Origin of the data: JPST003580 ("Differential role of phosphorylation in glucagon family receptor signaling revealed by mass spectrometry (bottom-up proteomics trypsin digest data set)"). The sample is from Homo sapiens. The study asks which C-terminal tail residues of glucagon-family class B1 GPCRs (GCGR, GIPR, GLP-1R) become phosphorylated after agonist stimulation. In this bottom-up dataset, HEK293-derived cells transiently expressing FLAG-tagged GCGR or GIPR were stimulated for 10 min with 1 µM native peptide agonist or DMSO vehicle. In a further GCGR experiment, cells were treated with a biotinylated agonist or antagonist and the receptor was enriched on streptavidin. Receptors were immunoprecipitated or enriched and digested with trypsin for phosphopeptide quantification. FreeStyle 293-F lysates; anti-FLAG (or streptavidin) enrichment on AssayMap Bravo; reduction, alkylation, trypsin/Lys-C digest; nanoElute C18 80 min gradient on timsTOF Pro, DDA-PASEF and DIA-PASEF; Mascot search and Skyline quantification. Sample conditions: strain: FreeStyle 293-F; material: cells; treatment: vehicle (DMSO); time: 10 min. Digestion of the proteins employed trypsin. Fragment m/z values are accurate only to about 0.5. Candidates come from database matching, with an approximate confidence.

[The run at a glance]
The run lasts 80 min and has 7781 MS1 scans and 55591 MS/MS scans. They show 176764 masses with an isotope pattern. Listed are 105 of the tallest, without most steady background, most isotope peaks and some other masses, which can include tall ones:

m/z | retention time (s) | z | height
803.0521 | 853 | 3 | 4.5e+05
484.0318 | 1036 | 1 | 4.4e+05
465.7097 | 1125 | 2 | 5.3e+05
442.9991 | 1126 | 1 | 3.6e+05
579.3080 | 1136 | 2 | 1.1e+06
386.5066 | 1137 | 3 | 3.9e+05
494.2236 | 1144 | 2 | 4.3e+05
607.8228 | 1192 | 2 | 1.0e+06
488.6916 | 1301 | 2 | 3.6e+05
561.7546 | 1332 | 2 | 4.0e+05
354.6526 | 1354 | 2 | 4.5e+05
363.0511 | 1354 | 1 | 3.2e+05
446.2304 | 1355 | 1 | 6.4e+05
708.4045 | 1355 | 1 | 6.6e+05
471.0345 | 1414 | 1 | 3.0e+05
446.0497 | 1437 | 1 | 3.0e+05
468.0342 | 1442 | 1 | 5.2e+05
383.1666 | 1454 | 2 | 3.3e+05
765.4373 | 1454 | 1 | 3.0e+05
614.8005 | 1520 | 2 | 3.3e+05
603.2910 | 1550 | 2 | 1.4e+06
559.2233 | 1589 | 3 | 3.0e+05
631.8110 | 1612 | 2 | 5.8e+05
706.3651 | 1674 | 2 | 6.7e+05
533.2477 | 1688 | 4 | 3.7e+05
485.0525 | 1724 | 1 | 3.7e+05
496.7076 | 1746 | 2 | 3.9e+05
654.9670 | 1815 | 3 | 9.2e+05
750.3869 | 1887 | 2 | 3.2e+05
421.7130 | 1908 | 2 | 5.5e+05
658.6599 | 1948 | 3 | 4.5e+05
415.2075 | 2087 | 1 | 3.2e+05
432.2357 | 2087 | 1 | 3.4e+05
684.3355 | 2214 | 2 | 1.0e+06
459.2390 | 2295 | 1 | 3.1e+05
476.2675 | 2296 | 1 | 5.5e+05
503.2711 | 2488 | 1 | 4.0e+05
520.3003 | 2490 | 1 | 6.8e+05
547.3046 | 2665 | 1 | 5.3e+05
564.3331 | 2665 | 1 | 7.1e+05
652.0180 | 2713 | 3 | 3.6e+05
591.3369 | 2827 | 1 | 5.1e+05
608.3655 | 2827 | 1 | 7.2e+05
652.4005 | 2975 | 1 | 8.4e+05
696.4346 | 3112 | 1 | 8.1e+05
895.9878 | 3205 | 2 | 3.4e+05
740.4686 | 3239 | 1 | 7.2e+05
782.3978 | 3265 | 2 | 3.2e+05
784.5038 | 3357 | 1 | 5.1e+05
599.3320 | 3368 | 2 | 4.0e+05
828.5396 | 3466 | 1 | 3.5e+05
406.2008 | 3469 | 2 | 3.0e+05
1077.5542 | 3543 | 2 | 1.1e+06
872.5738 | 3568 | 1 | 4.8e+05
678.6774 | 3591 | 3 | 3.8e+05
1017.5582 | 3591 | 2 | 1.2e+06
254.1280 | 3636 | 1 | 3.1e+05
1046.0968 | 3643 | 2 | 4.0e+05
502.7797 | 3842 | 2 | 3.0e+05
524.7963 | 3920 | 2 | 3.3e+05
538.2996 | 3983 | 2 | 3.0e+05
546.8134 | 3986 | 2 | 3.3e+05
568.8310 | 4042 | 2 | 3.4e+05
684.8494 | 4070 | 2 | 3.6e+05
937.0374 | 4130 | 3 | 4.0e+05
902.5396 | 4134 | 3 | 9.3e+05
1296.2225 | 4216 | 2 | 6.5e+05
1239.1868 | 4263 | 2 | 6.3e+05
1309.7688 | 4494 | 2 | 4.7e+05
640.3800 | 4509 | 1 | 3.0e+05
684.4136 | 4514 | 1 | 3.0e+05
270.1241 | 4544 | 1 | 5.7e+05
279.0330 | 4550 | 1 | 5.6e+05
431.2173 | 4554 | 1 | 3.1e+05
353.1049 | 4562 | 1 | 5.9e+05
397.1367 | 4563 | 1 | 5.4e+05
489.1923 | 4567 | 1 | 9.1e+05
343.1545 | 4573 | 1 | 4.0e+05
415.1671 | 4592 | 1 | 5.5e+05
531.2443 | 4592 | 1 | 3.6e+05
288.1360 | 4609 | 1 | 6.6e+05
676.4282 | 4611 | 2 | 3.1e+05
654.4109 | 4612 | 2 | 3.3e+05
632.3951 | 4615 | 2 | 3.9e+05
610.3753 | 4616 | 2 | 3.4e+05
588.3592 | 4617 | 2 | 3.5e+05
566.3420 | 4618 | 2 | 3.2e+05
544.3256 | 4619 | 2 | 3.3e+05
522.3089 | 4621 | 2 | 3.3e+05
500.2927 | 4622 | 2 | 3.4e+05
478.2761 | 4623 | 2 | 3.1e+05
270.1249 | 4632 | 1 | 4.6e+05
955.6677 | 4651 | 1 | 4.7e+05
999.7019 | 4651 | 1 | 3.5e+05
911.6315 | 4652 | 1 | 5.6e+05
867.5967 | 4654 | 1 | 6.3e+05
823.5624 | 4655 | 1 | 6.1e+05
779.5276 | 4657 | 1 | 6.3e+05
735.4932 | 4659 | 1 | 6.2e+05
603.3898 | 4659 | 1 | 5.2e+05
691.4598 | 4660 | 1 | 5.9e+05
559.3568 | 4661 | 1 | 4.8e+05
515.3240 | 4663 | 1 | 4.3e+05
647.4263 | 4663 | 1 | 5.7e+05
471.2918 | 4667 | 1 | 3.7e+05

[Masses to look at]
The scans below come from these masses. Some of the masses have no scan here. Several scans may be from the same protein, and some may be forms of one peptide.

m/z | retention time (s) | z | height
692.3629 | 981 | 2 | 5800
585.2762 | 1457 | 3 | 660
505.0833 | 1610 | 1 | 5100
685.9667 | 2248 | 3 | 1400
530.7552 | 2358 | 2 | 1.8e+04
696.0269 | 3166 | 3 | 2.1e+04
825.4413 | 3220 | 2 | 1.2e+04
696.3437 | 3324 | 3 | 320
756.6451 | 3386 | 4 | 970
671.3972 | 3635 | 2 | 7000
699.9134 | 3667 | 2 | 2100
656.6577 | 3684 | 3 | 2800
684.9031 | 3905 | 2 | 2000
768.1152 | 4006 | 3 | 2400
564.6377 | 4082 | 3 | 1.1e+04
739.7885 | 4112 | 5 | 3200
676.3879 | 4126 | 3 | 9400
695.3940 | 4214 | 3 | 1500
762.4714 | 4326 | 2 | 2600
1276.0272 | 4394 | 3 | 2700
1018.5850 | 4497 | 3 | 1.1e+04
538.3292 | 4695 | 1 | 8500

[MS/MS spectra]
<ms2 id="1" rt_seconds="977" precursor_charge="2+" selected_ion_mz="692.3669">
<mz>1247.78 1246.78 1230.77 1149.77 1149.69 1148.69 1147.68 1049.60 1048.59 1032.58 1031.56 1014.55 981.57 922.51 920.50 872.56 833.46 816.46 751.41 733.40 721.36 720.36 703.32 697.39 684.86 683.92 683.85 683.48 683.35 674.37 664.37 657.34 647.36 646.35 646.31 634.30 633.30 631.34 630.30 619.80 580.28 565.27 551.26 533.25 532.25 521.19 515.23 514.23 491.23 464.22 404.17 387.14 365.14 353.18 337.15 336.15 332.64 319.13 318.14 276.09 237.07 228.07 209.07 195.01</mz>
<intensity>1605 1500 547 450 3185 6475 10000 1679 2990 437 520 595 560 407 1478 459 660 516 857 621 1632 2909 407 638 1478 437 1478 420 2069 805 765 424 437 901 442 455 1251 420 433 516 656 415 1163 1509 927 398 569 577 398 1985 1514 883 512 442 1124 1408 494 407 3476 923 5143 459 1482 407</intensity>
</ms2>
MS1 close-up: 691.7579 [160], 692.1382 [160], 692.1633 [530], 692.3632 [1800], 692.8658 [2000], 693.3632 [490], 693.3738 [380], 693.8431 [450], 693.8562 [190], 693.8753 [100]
Assignment: HVVQSISTQQEK 0.99
What each peak is: 209.07 is a2, 237.07 is b2, 276.09 is y2, 318.14 is b3-H2O, 336.15 is b3, 387.14 is y3-NH3, 404.17 is y3, 464.22 is b4, 514.23 is y4-H2O, 532.25 is y4, 533.25 is b5-H2O, 551.26 is b5, 565.27 is y10-H2O^2, 633.30 is y5, 634.30 is y5 13C, 646.35 is b6-H2O, 664.37 is b6, 683.35 is parent-H2O^2, 703.32 is y6-NH3, 720.36 is y6, 721.36 is y6 13C, 733.40 is b7-H2O, 751.41 is b7, 816.46 is y7-NH3, 833.46 is y7, 920.50 is y8, 1031.56 is y9-NH3, 1048.59 is y9, 1049.60 is y9 13C, 1147.68 is y10, 1148.69 is y10 13C, 1246.78 is y11

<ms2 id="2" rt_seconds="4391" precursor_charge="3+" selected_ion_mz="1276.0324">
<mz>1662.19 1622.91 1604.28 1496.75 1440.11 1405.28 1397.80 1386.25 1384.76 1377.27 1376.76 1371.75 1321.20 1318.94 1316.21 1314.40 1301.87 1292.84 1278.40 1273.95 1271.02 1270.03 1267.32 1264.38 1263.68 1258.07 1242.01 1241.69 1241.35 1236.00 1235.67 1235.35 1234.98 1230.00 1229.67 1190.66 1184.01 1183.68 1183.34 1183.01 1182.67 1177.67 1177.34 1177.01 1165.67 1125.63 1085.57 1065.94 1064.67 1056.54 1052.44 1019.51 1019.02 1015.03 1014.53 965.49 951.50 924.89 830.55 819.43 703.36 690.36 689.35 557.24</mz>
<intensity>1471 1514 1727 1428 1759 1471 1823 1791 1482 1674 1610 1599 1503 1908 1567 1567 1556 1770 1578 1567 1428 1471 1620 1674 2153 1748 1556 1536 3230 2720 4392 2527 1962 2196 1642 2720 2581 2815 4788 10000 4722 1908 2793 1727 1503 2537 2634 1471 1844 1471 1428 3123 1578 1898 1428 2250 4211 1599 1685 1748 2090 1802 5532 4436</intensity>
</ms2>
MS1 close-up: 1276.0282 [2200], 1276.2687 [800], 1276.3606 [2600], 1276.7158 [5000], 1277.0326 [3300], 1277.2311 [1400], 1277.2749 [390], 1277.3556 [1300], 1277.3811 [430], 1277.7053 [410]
Assignment: LLAHVRPPVSKSGSHTVAVM[+15.9949]NVGAPAAGMNAAVRSTVR with an M+1 precursor 0.30 / LLAHVRPPVSKSGSHTVAVMNVGAPAAGM[+15.9949]NAAVRSTVR with an M+1 precursor 0.15 / LLAHVRPPVSKSGSHTVAVM[+15.9949]NVGAPAAGMN[+0.9840]AAVRSTVR 0.05 / none of these 0.50
What each peak is (first sequence): 951.50 is b29^3, 1177.67 is b23^2, 1242.01 is y25^2, 1270.03 is parent-H2O^3, 1314.40 is y27^2, 1604.28 is b33^2

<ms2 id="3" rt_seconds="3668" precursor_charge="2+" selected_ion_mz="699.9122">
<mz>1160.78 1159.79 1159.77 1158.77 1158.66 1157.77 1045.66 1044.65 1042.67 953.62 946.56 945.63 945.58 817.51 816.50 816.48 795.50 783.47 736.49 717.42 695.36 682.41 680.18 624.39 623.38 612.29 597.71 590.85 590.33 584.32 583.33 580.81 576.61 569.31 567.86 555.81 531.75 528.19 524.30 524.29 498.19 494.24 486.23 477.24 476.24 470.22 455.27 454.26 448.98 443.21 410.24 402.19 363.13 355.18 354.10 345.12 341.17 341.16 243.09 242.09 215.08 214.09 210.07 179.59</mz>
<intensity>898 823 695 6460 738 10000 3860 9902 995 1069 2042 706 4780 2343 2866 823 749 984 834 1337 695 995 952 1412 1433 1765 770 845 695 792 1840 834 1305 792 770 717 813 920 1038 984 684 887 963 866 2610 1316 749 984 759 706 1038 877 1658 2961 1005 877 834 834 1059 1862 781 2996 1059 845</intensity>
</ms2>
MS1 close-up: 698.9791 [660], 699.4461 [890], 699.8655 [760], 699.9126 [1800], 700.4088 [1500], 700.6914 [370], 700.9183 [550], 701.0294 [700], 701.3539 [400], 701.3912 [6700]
Assignment: [+57.0215]-ALLVEVQLLESK 0.70 / none of these 0.30
What each peak is: 214.09 is a2, 242.09 is b2, 345.12 is y3-H2O, 355.18 is b3, 363.13 is y3, 454.26 is b4, 476.24 is y4, 477.24 is y4 13C, 583.33 is b5, 584.32 is b5 13C, 682.41 is b6, 717.42 is y6, 816.50 is y7, 945.58 is y8, 1044.65 is y9, 1045.66 is y9 13C, 1157.77 is y10, 1158.66 is y10 13C

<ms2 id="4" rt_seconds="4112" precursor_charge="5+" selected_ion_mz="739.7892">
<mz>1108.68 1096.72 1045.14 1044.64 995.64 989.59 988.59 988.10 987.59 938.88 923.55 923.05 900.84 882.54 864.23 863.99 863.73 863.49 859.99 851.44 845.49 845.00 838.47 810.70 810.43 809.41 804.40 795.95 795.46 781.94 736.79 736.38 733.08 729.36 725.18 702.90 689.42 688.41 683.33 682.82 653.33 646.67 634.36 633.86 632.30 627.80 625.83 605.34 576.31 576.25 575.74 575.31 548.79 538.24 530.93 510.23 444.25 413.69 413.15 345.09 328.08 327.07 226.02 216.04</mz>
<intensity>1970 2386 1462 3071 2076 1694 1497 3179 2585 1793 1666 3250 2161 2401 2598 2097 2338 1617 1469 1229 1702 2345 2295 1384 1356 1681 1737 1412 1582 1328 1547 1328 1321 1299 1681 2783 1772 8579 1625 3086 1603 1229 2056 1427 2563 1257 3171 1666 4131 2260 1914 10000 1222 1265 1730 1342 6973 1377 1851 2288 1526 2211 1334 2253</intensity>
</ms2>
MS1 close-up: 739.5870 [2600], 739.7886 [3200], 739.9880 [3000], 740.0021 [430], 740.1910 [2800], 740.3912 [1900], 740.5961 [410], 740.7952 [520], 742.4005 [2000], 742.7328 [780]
Assignment: NETLDATHLAEFHQIEGVVADHGLTLGHLMGVLR with an M+1 precursor 0.70 / NETLDATHLAEFHQ[+0.9840]IEGVVADHGLTLGHLMGVLR 0.05 / none of these 0.25
The 1 Da shift has two readings: isotope or deamidation.
What each peak is (first sequence): 216.04 is a2, 226.02 is b2-H2O, 327.07 is b3-H2O, 345.09 is b3, 444.25 is y4, 575.31 is y5, 688.41 is y6, 689.42 is y6 13C, 882.54 is y8, 900.84 is y25^3 or b25^3, 923.05 is y18^2, 987.59 is y19^2, 995.64 is y9 or b9, 1096.72 is y10

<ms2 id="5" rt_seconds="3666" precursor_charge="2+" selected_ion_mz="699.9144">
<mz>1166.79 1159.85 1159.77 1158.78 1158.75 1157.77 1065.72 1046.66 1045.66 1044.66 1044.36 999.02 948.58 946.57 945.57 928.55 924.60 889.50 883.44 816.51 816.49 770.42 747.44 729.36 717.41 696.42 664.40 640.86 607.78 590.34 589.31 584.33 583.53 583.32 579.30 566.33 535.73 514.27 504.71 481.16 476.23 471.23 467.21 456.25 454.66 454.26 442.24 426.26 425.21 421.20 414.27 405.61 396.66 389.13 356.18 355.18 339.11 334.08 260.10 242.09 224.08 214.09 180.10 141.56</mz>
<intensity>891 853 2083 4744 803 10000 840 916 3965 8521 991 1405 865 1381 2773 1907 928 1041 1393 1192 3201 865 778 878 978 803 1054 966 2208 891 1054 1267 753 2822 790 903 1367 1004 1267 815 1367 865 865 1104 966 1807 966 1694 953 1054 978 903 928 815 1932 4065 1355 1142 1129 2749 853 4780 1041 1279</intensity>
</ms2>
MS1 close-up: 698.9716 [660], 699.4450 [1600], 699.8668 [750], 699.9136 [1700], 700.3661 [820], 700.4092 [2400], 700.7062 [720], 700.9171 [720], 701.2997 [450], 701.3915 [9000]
Assignment: [+57.0215]-ALLVEVQLLESK 0.65 / none of these 0.35
What each peak is: 214.09 is a2, 224.08 is b2-H2O, 242.09 is b2, 355.18 is b3, 426.26 is a4, 454.26 is b4, 476.23 is y4, 579.30 is y10^2, 583.32 is b5, 589.31 is y5, 664.40 is b6-H2O, 717.41 is y6, 816.49 is y7, 945.57 is y8, 946.57 is y8 13C, 1044.66 is y9, 1045.66 is y9 13C, 1157.77 is y10, 1158.75 is y10 13C

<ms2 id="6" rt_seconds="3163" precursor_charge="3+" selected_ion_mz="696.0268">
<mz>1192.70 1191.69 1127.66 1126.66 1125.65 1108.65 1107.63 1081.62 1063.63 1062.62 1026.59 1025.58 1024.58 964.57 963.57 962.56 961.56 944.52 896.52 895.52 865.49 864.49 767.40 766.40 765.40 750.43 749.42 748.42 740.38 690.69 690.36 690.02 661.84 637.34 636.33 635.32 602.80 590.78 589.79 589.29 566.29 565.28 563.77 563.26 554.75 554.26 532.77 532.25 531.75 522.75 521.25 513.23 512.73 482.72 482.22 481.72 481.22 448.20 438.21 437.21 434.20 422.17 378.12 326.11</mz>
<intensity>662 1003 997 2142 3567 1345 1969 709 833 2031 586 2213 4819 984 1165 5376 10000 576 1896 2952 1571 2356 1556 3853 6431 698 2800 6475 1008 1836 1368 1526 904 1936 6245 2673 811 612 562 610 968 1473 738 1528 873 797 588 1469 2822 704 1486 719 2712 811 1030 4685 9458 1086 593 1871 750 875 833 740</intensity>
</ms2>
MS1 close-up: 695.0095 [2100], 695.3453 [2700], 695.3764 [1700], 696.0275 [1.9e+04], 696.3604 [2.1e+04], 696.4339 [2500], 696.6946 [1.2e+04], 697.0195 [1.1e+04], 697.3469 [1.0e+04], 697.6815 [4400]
Assignment: NAVHVNLFETPVEAQYVR 0.99
What each peak is: 422.17 is b4, 437.21 is y3, 438.21 is y3 13C, 448.20 is b8^2, 481.22 is y8^2, 512.73 is b9^2, 521.25 is b5, 522.75 is y9-H2O^2, 531.75 is y9^2, 554.26 is b10-H2O^2, 563.26 is b10^2, 565.28 is y4, 602.80 is b11-H2O^2, 635.32 is b6, 636.33 is y5, 637.34 is y5 13C, 690.02 is parent-H2O^3, 748.42 is b7, 749.42 is b7 13C, 765.40 is y6, 766.40 is y6 13C, 864.49 is y7, 865.49 is y7 13C, 895.52 is b8, 896.52 is b8 13C, 944.52 is y8-NH3, 961.56 is y8, 962.56 is y8 13C, 1024.58 is b9, 1025.58 is b9 13C, 1062.62 is y9, 1063.63 is y9 13C, 1107.63 is b10-H2O, 1108.65 is b10-H2O 13C, 1125.65 is b10, 1126.66 is b10 13C, 1191.69 is y10, 1192.70 is y10 13C

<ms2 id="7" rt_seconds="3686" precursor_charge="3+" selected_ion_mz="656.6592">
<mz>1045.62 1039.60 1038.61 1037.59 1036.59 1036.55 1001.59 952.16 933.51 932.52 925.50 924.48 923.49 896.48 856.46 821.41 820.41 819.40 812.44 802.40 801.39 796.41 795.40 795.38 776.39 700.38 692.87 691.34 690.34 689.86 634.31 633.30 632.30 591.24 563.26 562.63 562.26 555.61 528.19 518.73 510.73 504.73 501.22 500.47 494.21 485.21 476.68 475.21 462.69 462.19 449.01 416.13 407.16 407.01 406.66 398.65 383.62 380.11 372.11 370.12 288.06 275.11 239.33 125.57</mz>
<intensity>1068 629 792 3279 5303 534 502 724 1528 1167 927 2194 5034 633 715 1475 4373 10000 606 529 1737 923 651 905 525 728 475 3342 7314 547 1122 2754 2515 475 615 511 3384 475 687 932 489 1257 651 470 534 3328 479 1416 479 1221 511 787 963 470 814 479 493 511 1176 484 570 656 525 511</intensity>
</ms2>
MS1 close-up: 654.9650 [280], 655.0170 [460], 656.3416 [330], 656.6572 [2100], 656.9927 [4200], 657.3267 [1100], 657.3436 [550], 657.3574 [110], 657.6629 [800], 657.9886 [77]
Assignment: SFHIFYQLIEGASAEQK 0.99
What each peak is: 275.11 is y2, 372.11 is b3, 462.19 is b7^2, 475.21 is y4, 485.21 is b4, 518.73 is b8^2, 562.26 is y5, 632.30 is b5, 633.30 is y6, 634.31 is y6 13C, 690.34 is y7, 691.34 is y7 13C, 795.38 is b6, 801.39 is y8-H2O, 819.40 is y8, 820.41 is y8 13C, 923.49 is b7, 924.48 is b7 13C, 932.52 is y9, 1036.59 is b8, 1037.59 is b8 13C, 1045.62 is y10

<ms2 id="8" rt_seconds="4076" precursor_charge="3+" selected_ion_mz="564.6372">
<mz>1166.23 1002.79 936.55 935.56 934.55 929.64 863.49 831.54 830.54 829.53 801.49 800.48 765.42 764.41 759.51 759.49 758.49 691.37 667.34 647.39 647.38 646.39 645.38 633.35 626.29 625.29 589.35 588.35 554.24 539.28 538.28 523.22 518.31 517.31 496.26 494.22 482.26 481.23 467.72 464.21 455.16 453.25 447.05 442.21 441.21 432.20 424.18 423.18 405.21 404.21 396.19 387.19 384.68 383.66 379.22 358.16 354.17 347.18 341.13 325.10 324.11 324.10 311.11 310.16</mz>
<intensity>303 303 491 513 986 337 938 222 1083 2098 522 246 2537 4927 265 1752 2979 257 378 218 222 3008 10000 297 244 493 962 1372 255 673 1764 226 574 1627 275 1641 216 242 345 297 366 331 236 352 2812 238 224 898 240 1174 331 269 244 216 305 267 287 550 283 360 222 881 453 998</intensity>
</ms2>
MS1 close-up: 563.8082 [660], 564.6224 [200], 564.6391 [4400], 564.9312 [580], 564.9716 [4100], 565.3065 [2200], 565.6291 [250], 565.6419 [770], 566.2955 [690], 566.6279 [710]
Assignment: C[+57.0215]DQLIKAKFQLEAK 0.90
What each peak is: 347.18 is y3, 404.21 is b3, 405.21 is b3 13C, 517.31 is b4, 518.31 is b4 13C, 588.35 is y5, 645.38 is y11^2, 758.49 is b6, 759.49 is b6 13C, 764.41 is b13-H2O^2, 829.53 is b7, 830.54 is b7 13C, 863.49 is y7, 934.55 is y8, 935.56 is y8 13C

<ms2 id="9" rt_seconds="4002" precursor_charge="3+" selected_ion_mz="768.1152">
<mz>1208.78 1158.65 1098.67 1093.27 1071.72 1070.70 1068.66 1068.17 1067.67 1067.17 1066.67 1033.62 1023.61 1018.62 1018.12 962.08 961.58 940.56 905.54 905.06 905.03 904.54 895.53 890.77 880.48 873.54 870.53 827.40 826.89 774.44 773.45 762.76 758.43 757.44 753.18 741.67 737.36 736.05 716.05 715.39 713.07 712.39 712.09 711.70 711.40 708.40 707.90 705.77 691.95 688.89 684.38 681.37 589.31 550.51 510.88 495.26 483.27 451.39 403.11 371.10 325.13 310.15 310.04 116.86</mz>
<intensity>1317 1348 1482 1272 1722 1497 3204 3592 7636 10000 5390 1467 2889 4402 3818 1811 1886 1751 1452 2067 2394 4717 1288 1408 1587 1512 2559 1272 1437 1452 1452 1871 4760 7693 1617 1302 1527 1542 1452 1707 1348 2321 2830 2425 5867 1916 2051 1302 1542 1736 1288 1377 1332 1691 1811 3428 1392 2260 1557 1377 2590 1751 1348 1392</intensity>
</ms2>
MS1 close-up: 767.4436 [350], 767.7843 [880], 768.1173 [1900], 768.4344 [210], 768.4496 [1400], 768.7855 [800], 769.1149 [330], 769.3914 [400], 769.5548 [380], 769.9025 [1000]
Assignment: IGRLAN[+0.9840]FGGLAVGLGFGALAEVAK 0.25 / IGRLANFGGLAVGLGFGALAEVAK with an M+1 precursor 0.15 / none of these 0.60
The 1 Da shift has two readings: isotope or deamidation.
What each peak is (first sequence): 510.88 is b5, 708.40 is y15^2, 711.40 is y22^3, 905.03 is y9, 962.08 is y10, 1066.67 is y22^2

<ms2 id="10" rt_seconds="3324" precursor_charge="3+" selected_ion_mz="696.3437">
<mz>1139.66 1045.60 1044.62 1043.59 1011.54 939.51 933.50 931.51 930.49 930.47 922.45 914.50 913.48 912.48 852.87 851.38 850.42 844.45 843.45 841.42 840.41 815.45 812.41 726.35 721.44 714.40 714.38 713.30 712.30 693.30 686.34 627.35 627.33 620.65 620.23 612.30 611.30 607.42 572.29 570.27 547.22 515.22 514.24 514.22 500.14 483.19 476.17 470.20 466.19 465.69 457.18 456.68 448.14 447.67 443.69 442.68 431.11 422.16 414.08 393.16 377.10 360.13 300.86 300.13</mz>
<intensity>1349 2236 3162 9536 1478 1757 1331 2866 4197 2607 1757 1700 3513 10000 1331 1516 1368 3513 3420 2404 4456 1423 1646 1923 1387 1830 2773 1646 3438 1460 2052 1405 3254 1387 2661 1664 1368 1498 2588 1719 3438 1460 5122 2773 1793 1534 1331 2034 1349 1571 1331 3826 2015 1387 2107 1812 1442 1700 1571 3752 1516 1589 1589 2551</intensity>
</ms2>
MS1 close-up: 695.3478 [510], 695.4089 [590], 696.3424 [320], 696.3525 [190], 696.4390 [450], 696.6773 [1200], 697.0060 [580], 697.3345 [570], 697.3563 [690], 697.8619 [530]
Assignment: RLEDLSESIVNDFAYM[+57.0215]K 0.55 / RLEDLSESIVND[+57.0215]FAYMK 0.05 / none of these 0.40
These differ only in where the modification sits.
What each peak is (first sequence): 465.69 is b8^2, 514.24 is b4, 515.22 is b4 13C, 572.29 is b10^2, 627.33 is b5, 686.34 is b12^2, 714.38 is b6, 815.45 is a7, 843.45 is b7, 912.48 is b8-H2O, 913.48 is b8-H2O 13C, 930.49 is b8, 931.51 is b8 13C, 1043.59 is b9, 1044.62 is b9 13C

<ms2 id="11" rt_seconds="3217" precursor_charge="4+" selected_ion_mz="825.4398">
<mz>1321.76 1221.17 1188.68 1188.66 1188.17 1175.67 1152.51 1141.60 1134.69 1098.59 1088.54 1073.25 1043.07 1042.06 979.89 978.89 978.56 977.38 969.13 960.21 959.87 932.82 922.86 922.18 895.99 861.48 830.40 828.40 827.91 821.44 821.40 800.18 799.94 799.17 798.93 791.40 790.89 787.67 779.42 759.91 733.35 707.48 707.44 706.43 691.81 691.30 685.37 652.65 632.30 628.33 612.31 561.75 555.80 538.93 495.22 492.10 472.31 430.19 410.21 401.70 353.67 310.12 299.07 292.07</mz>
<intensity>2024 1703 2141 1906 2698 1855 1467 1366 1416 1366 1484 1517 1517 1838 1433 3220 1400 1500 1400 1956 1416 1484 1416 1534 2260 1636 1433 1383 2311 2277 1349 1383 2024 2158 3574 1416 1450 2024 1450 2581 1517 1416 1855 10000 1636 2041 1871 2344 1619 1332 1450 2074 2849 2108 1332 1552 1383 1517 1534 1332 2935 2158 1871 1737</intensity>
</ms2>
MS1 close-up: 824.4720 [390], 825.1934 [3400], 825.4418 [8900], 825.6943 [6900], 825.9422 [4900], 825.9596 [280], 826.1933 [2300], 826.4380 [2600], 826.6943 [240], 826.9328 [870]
Assignment: AVGALGHLAAACSTDLFVELADHLLDRLPGPR 0.30 / none of these 0.70
What each peak is: 299.07 is b4, 561.75 is b13^2, 612.31 is b14^2, 861.48 is b10, 1188.68 is b24^2

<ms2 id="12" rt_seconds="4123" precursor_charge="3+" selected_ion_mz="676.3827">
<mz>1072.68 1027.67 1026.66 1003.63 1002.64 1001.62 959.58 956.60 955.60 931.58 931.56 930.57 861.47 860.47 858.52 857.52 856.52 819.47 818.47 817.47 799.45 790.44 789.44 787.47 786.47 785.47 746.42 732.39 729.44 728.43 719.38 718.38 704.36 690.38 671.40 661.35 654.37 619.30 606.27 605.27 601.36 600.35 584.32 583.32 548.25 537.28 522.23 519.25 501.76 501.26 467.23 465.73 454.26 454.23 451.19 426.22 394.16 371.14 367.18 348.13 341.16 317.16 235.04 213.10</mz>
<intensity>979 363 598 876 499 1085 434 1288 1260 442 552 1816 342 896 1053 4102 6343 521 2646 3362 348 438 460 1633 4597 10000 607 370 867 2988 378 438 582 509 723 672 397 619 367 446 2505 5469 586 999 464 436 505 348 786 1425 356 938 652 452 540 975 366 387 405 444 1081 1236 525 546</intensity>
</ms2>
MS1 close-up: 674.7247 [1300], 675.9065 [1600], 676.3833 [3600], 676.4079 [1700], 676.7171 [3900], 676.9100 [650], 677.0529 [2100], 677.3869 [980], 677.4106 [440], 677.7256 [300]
Assignment: LVQIEYALAAVAGGAPSVGIK 0.99
What each peak is: 213.10 is b2, 317.16 is y3, 341.16 is b3, 454.26 is b4, 501.26 is b9^2, 583.32 is b5, 600.35 is y6, 601.36 is y6 13C, 654.37 is y7-NH3, 671.40 is y7, 728.43 is y8, 746.42 is b6, 785.47 is y9, 786.47 is y9 13C, 789.44 is a7, 799.45 is b7-H2O, 817.47 is b7, 856.52 is y10, 857.52 is y10 13C, 930.57 is b8, 931.56 is b8 13C, 955.60 is y11, 1001.62 is b9, 1002.64 is b9 13C, 1026.66 is y12, 1027.67 is y12 13C, 1072.68 is b10

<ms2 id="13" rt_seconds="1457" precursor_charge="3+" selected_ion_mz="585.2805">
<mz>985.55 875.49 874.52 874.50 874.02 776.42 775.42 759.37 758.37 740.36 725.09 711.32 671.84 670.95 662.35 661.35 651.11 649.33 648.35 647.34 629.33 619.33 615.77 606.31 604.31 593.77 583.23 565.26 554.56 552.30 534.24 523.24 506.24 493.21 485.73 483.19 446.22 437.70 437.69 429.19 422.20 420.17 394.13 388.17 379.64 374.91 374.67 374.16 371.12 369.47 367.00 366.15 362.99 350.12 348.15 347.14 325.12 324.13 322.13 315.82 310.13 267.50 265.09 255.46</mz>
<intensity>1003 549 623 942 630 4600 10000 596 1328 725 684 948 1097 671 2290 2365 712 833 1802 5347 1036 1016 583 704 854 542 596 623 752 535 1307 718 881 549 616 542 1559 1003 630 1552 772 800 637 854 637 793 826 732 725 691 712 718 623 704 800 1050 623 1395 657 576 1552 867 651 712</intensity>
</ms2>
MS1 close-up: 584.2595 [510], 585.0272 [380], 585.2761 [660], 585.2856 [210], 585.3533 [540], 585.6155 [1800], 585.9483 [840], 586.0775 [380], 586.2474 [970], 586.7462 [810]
Assignment: GGGGGGGGGNFRGGGRGGFGR with an M+3 precursor 0.20 / HDC[+57.0215]PVC[+57.0215]LPLKNASDK 0.05 / GGGGGGGGGN[+0.9840]FRGGGRGGFGR with an M+2 precursor 0.05 / none of these 0.70
What each peak is (first sequence): 388.17 is b11^2, 429.19 is a8, 493.21 is y5, 523.24 is b14^2, 619.33 is y12^2, 647.34 is y13^2, 775.42 is b11, 776.42 is b11 13C

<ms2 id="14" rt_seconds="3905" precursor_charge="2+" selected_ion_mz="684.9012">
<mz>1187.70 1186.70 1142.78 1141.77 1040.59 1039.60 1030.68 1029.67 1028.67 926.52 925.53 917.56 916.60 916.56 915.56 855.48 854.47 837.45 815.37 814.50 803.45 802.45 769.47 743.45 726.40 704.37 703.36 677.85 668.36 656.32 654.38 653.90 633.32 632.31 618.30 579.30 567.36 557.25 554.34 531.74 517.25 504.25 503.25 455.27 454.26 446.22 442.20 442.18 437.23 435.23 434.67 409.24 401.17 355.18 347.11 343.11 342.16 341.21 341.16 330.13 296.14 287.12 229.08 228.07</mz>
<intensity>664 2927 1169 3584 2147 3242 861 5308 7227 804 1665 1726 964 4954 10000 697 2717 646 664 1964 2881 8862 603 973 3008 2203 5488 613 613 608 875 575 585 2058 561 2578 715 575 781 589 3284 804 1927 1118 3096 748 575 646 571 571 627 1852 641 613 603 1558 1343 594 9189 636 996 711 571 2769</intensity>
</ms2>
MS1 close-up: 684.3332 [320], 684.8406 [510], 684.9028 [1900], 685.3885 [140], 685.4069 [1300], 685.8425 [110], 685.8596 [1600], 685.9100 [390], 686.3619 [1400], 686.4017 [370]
Assignment: LNIIIVAEGAIDK 0.99
What each peak is: 228.07 is b2, 341.16 is b3, 437.23 is b4-NH3, 446.22 is y4, 454.26 is b4, 455.27 is b4 13C, 503.25 is y5, 504.25 is y5 13C, 567.36 is b5, 632.31 is y6, 633.32 is y6 13C, 703.36 is y7, 704.37 is y7 13C, 802.45 is y8, 803.45 is y8 13C, 915.56 is y9, 916.56 is y9 13C, 1028.67 is y10, 1029.67 is y10 13C, 1141.77 is y11, 1142.78 is y11 13C

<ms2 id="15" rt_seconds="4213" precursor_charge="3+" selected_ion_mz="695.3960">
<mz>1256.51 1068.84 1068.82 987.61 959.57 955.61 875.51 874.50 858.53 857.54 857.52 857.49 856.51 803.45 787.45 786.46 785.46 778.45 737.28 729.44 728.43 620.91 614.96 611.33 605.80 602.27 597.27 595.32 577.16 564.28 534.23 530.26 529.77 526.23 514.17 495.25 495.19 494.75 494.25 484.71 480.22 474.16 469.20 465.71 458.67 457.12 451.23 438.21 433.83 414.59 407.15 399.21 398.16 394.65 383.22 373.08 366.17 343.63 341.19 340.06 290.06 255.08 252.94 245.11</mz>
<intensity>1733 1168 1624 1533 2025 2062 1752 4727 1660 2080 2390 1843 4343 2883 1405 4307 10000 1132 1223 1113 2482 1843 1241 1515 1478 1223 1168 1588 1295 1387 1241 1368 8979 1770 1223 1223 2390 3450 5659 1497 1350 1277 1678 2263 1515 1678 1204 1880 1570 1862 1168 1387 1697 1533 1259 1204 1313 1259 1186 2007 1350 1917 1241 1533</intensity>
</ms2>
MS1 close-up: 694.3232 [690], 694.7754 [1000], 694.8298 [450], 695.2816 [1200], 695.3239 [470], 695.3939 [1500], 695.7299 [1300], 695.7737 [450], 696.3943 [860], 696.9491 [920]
Assignment: [+57.0215]-LVQIEYALAAVAGGAPSVGIK 0.40 / none of these 0.60
What each peak is: 398.16 is b3, 494.75 is b8^2, 529.77 is b9^2, 605.80 is y14^2 or b11-H2O^2, 614.96 is b11^2, 728.43 is y8, 729.44 is y8 13C, 785.46 is y9, 786.46 is y9 13C, 803.45 is b6, 856.51 is y10, 874.50 is b7, 875.51 is b7 13C, 955.61 is y11, 959.57 is a8, 987.61 is b8

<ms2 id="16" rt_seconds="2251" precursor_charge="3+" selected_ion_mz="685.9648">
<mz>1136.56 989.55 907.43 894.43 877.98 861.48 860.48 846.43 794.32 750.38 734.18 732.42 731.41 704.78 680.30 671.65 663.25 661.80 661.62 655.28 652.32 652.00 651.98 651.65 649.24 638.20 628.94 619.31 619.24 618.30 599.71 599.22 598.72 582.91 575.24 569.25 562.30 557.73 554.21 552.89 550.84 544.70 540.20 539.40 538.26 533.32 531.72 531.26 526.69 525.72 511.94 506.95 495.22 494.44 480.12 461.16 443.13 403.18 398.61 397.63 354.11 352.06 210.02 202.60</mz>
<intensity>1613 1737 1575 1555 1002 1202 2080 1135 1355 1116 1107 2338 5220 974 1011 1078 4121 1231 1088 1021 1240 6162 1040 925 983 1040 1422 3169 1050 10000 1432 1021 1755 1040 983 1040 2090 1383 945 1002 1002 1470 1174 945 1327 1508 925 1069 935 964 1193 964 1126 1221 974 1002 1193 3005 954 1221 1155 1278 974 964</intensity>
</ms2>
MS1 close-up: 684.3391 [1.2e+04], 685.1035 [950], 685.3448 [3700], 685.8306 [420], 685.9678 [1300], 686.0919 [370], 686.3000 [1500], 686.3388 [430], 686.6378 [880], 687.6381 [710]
Assignment: [+57.0215]-NPC[+57.0215]HNGGLC[+57.0215]EEISQEVR 0.60 / NPC[+57.0215]H[+57.0215]NGGLC[+57.0215]EEISQEVR 0.10 / none of these 0.30
These differ only in where the modification sits.
What each peak is (first sequence): 397.63 is b7^2, 403.18 is y3, 531.26 is y4, 538.26 is a4, 575.24 is y9^2, 598.72 is b10^2, 618.30 is y5, 619.24 is y5 13C, 663.25 is b11^2, 680.30 is b5, 731.41 is y6, 732.42 is y6 13C, 794.32 is b7, 860.48 is y7, 861.48 is y7 13C, 894.43 is y15^2, 907.43 is b8, 989.55 is y8

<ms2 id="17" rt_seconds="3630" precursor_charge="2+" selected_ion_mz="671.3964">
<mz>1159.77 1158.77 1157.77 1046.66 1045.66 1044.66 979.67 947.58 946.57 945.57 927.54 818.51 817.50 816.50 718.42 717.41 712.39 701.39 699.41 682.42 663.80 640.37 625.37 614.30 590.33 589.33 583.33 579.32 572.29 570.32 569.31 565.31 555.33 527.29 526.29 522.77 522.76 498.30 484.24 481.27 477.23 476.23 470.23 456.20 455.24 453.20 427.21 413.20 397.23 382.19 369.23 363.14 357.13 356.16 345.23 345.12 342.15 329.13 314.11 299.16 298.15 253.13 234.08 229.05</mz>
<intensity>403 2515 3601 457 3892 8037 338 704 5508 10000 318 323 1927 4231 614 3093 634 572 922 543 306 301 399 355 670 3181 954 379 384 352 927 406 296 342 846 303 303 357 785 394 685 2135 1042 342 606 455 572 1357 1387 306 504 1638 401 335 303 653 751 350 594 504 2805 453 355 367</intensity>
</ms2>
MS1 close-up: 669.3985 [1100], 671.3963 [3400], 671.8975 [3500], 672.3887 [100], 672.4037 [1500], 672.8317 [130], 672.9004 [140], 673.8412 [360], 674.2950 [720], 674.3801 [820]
Assignment: ALLVEVQLLESK 0.99
What each peak is: 234.08 is y2, 298.15 is b3, 345.12 is y3-H2O, 363.14 is y3, 369.23 is a4, 397.23 is b4, 476.23 is y4, 477.23 is y4 13C, 498.30 is a5, 522.76 is y9^2, 526.29 is b5, 527.29 is b5 13C, 572.29 is y5-NH3, 579.32 is y10^2, 589.33 is y5, 590.33 is y5 13C, 625.37 is b6, 699.41 is y6-H2O, 717.41 is y6, 718.42 is y6 13C, 816.50 is y7, 817.50 is y7 13C, 927.54 is y8-H2O, 945.57 is y8, 946.57 is y8 13C, 979.67 is b9, 1044.66 is y9, 1045.66 is y9 13C, 1157.77 is y10, 1158.77 is y10 13C

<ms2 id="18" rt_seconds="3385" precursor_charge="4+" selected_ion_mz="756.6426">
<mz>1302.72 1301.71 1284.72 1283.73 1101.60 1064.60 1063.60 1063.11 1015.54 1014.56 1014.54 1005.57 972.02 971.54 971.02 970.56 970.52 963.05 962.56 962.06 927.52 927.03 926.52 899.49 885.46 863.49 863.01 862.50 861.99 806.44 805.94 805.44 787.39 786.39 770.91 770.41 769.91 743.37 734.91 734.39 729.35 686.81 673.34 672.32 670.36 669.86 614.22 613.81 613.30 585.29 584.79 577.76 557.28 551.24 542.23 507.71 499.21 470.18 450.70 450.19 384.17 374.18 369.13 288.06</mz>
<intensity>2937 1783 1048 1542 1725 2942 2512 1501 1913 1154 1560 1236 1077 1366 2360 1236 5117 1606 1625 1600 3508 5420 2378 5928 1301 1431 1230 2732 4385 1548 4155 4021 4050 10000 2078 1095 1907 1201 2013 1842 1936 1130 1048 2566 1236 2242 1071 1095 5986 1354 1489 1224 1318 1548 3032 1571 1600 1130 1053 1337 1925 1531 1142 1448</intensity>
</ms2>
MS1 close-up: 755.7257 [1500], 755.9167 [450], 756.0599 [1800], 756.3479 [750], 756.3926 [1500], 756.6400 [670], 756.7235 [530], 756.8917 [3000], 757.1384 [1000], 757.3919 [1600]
Assignment: RLEASDGGLDSAELAAELGMEHQAVVGAVK 0.99
What each peak is: 374.18 is y4, 450.19 is b9^2, 470.18 is b4, 507.71 is b10^2 or y15-H2O^3, 551.24 is b11^2, 557.28 is b5, 584.79 is y11^2, 613.30 is y12^2, 669.86 is y13^2, 672.32 is b6, 673.34 is b6 13C, 729.35 is b7, 734.39 is b15-H2O^2 or y14^2, 743.37 is b15^2, 769.91 is y15^2 or b16-H2O^2, 786.39 is b8, 787.39 is b8 13C, 805.44 is y16^2, 861.99 is y17^2, 899.49 is b9, 926.52 is y18^2, 962.06 is y19^2, 1005.57 is y20^2, 1014.54 is b10, 1063.11 is y21^2, 1101.60 is b11, 1301.71 is b13

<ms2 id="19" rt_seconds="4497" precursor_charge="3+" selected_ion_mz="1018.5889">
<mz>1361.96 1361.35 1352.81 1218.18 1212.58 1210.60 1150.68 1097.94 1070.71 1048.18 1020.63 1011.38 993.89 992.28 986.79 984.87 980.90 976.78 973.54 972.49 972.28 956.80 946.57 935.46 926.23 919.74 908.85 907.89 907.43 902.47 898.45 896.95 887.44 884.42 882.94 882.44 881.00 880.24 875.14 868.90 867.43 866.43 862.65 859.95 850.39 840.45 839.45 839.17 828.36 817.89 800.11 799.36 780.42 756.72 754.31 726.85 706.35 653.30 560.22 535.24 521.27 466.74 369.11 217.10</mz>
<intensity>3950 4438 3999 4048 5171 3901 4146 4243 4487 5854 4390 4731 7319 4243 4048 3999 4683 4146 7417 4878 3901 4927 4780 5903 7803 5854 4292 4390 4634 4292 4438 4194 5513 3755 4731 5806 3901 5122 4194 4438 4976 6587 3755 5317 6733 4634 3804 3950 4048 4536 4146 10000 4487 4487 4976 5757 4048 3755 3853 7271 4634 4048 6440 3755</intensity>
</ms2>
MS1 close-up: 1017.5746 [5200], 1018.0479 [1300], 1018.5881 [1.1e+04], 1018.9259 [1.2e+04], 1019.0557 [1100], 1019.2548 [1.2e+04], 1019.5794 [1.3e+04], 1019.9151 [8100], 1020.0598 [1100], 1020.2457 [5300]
Assignment: no peptide assigned

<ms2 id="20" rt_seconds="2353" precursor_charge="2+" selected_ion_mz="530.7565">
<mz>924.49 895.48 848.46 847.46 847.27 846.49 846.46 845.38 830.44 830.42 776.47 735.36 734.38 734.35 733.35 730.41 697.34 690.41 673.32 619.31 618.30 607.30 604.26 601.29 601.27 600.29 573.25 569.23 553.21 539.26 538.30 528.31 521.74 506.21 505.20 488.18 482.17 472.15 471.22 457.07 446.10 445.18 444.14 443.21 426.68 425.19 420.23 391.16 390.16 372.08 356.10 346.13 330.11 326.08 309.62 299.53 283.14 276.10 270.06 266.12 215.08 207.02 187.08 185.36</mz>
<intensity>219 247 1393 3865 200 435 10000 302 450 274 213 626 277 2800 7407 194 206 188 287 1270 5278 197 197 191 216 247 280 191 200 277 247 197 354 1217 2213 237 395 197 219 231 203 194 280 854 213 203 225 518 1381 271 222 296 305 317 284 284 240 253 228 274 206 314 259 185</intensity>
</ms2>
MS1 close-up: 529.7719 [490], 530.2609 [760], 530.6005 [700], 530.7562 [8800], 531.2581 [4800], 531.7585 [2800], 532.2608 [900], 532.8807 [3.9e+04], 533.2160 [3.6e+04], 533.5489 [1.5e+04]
Assignment: VDDID[+57.0215]DRR 0.35 / VDDIDD[+57.0215]RR 0.05 / none of these 0.60
These differ only in where the modification sits.
What each peak is (first sequence): 187.08 is a2, 215.08 is b2, 309.62 is y4^2, 330.11 is b3, 425.19 is b4-H2O, 443.21 is b4, 444.14 is b4 13C, 600.29 is y4-H2O, 618.30 is y4, 619.31 is y4 13C, 846.46 is y6

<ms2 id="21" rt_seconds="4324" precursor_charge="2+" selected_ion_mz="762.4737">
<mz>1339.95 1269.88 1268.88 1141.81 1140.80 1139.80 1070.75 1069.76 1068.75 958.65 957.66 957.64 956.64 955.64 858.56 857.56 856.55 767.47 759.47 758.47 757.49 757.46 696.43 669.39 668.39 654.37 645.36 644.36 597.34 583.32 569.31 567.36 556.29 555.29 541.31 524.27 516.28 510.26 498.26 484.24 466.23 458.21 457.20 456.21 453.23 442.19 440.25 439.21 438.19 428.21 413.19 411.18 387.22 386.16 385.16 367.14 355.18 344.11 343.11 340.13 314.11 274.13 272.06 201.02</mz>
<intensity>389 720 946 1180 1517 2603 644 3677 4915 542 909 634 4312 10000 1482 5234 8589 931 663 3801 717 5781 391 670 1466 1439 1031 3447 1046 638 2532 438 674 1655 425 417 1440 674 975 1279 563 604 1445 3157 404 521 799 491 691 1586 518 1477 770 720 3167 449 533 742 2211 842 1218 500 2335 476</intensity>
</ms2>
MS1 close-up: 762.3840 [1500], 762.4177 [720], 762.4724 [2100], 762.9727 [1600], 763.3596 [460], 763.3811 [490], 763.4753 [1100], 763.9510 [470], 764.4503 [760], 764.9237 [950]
Assignment: IAAEALVVLQELVR 0.99
What each peak is: 274.13 is y2, 367.14 is b4-H2O, 385.16 is b4, 386.16 is b4 13C, 387.22 is y3, 428.21 is a5, 438.19 is b5-H2O, 456.21 is b5, 498.26 is y4-H2O, 516.28 is y4, 541.31 is a6, 569.31 is b6, 644.36 is y5, 645.36 is y5 13C, 668.39 is b7, 669.39 is b7 13C, 757.46 is y6, 767.47 is b8, 856.55 is y7, 857.56 is y7 13C, 955.64 is y8, 956.64 is y8 13C, 1068.75 is y9, 1069.76 is y9 13C, 1139.80 is y10, 1140.80 is y10 13C, 1268.88 is y11, 1269.88 is y11 13C

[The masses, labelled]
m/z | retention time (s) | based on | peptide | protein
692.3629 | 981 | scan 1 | HVVQSISTQQEK | ATP5PB
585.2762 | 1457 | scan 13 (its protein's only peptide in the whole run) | GGGGGGGGGNFRGGGRGGFGR with an M+3 precursor (only a guess) | GAR1, if the peptide is right (rests on one peptide)
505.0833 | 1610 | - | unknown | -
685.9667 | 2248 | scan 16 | [+57.0215]-NPC[+57.0215]HNGGLC[+57.0215]EEISQEVR (uncertain) | MFGE8, if the peptide is right
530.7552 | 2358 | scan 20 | VDDID[+57.0215]DRR (only a guess) | MYO1E, if the peptide is right
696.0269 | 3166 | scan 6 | NAVHVNLFETPVEAQYVR | MFGE8
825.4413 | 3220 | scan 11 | AVGALGHLAAACSTDLFVELADHLLDRLPGPR (only a guess) | CAND2, if the peptide is right
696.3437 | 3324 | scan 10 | RLEDLSESIVNDFAYM[+57.0215]K (uncertain) | TMED10, if the peptide is right
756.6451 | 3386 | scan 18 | RLEASDGGLDSAELAAELGMEHQAVVGAVK | FARSA
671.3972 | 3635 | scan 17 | ALLVEVQLLESK | PSMD11
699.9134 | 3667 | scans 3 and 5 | [+57.0215]-ALLVEVQLLESK (uncertain) | PSMD11, if the peptide is right
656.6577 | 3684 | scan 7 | SFHIFYQLIEGASAEQK | MYO1E
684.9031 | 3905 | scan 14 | LNIIIVAEGAIDK | PFKM
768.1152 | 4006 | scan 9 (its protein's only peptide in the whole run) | IGRLAN[+0.9840]FGGLAVGLGFGALAEVAK (only a guess) | COQ8A, if the peptide is right (rests on one peptide)
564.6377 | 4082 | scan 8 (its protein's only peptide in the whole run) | C[+57.0215]DQLIKAKFQLEAK | MYH3 (rests on one peptide)
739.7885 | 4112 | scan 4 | NETLDATHLAEFHQIEGVVADHGLTLGHLMGVLR with an M+1 precursor (uncertain) | FARSA, if the peptide is right
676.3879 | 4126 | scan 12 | LVQIEYALAAVAGGAPSVGIK | PSMA2
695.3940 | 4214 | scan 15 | [+57.0215]-LVQIEYALAAVAGGAPSVGIK (only a guess) | PSMA2, if the peptide is right
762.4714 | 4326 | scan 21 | IAAEALVVLQELVR | CAND2
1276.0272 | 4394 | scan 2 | LLAHVRPPVSKSGSHTVAVM[+15.9949]NVGAPAAGMNAAVRSTVR with an M+1 precursor (only a guess) | PFKM, if the peptide is right
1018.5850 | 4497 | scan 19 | unknown | -
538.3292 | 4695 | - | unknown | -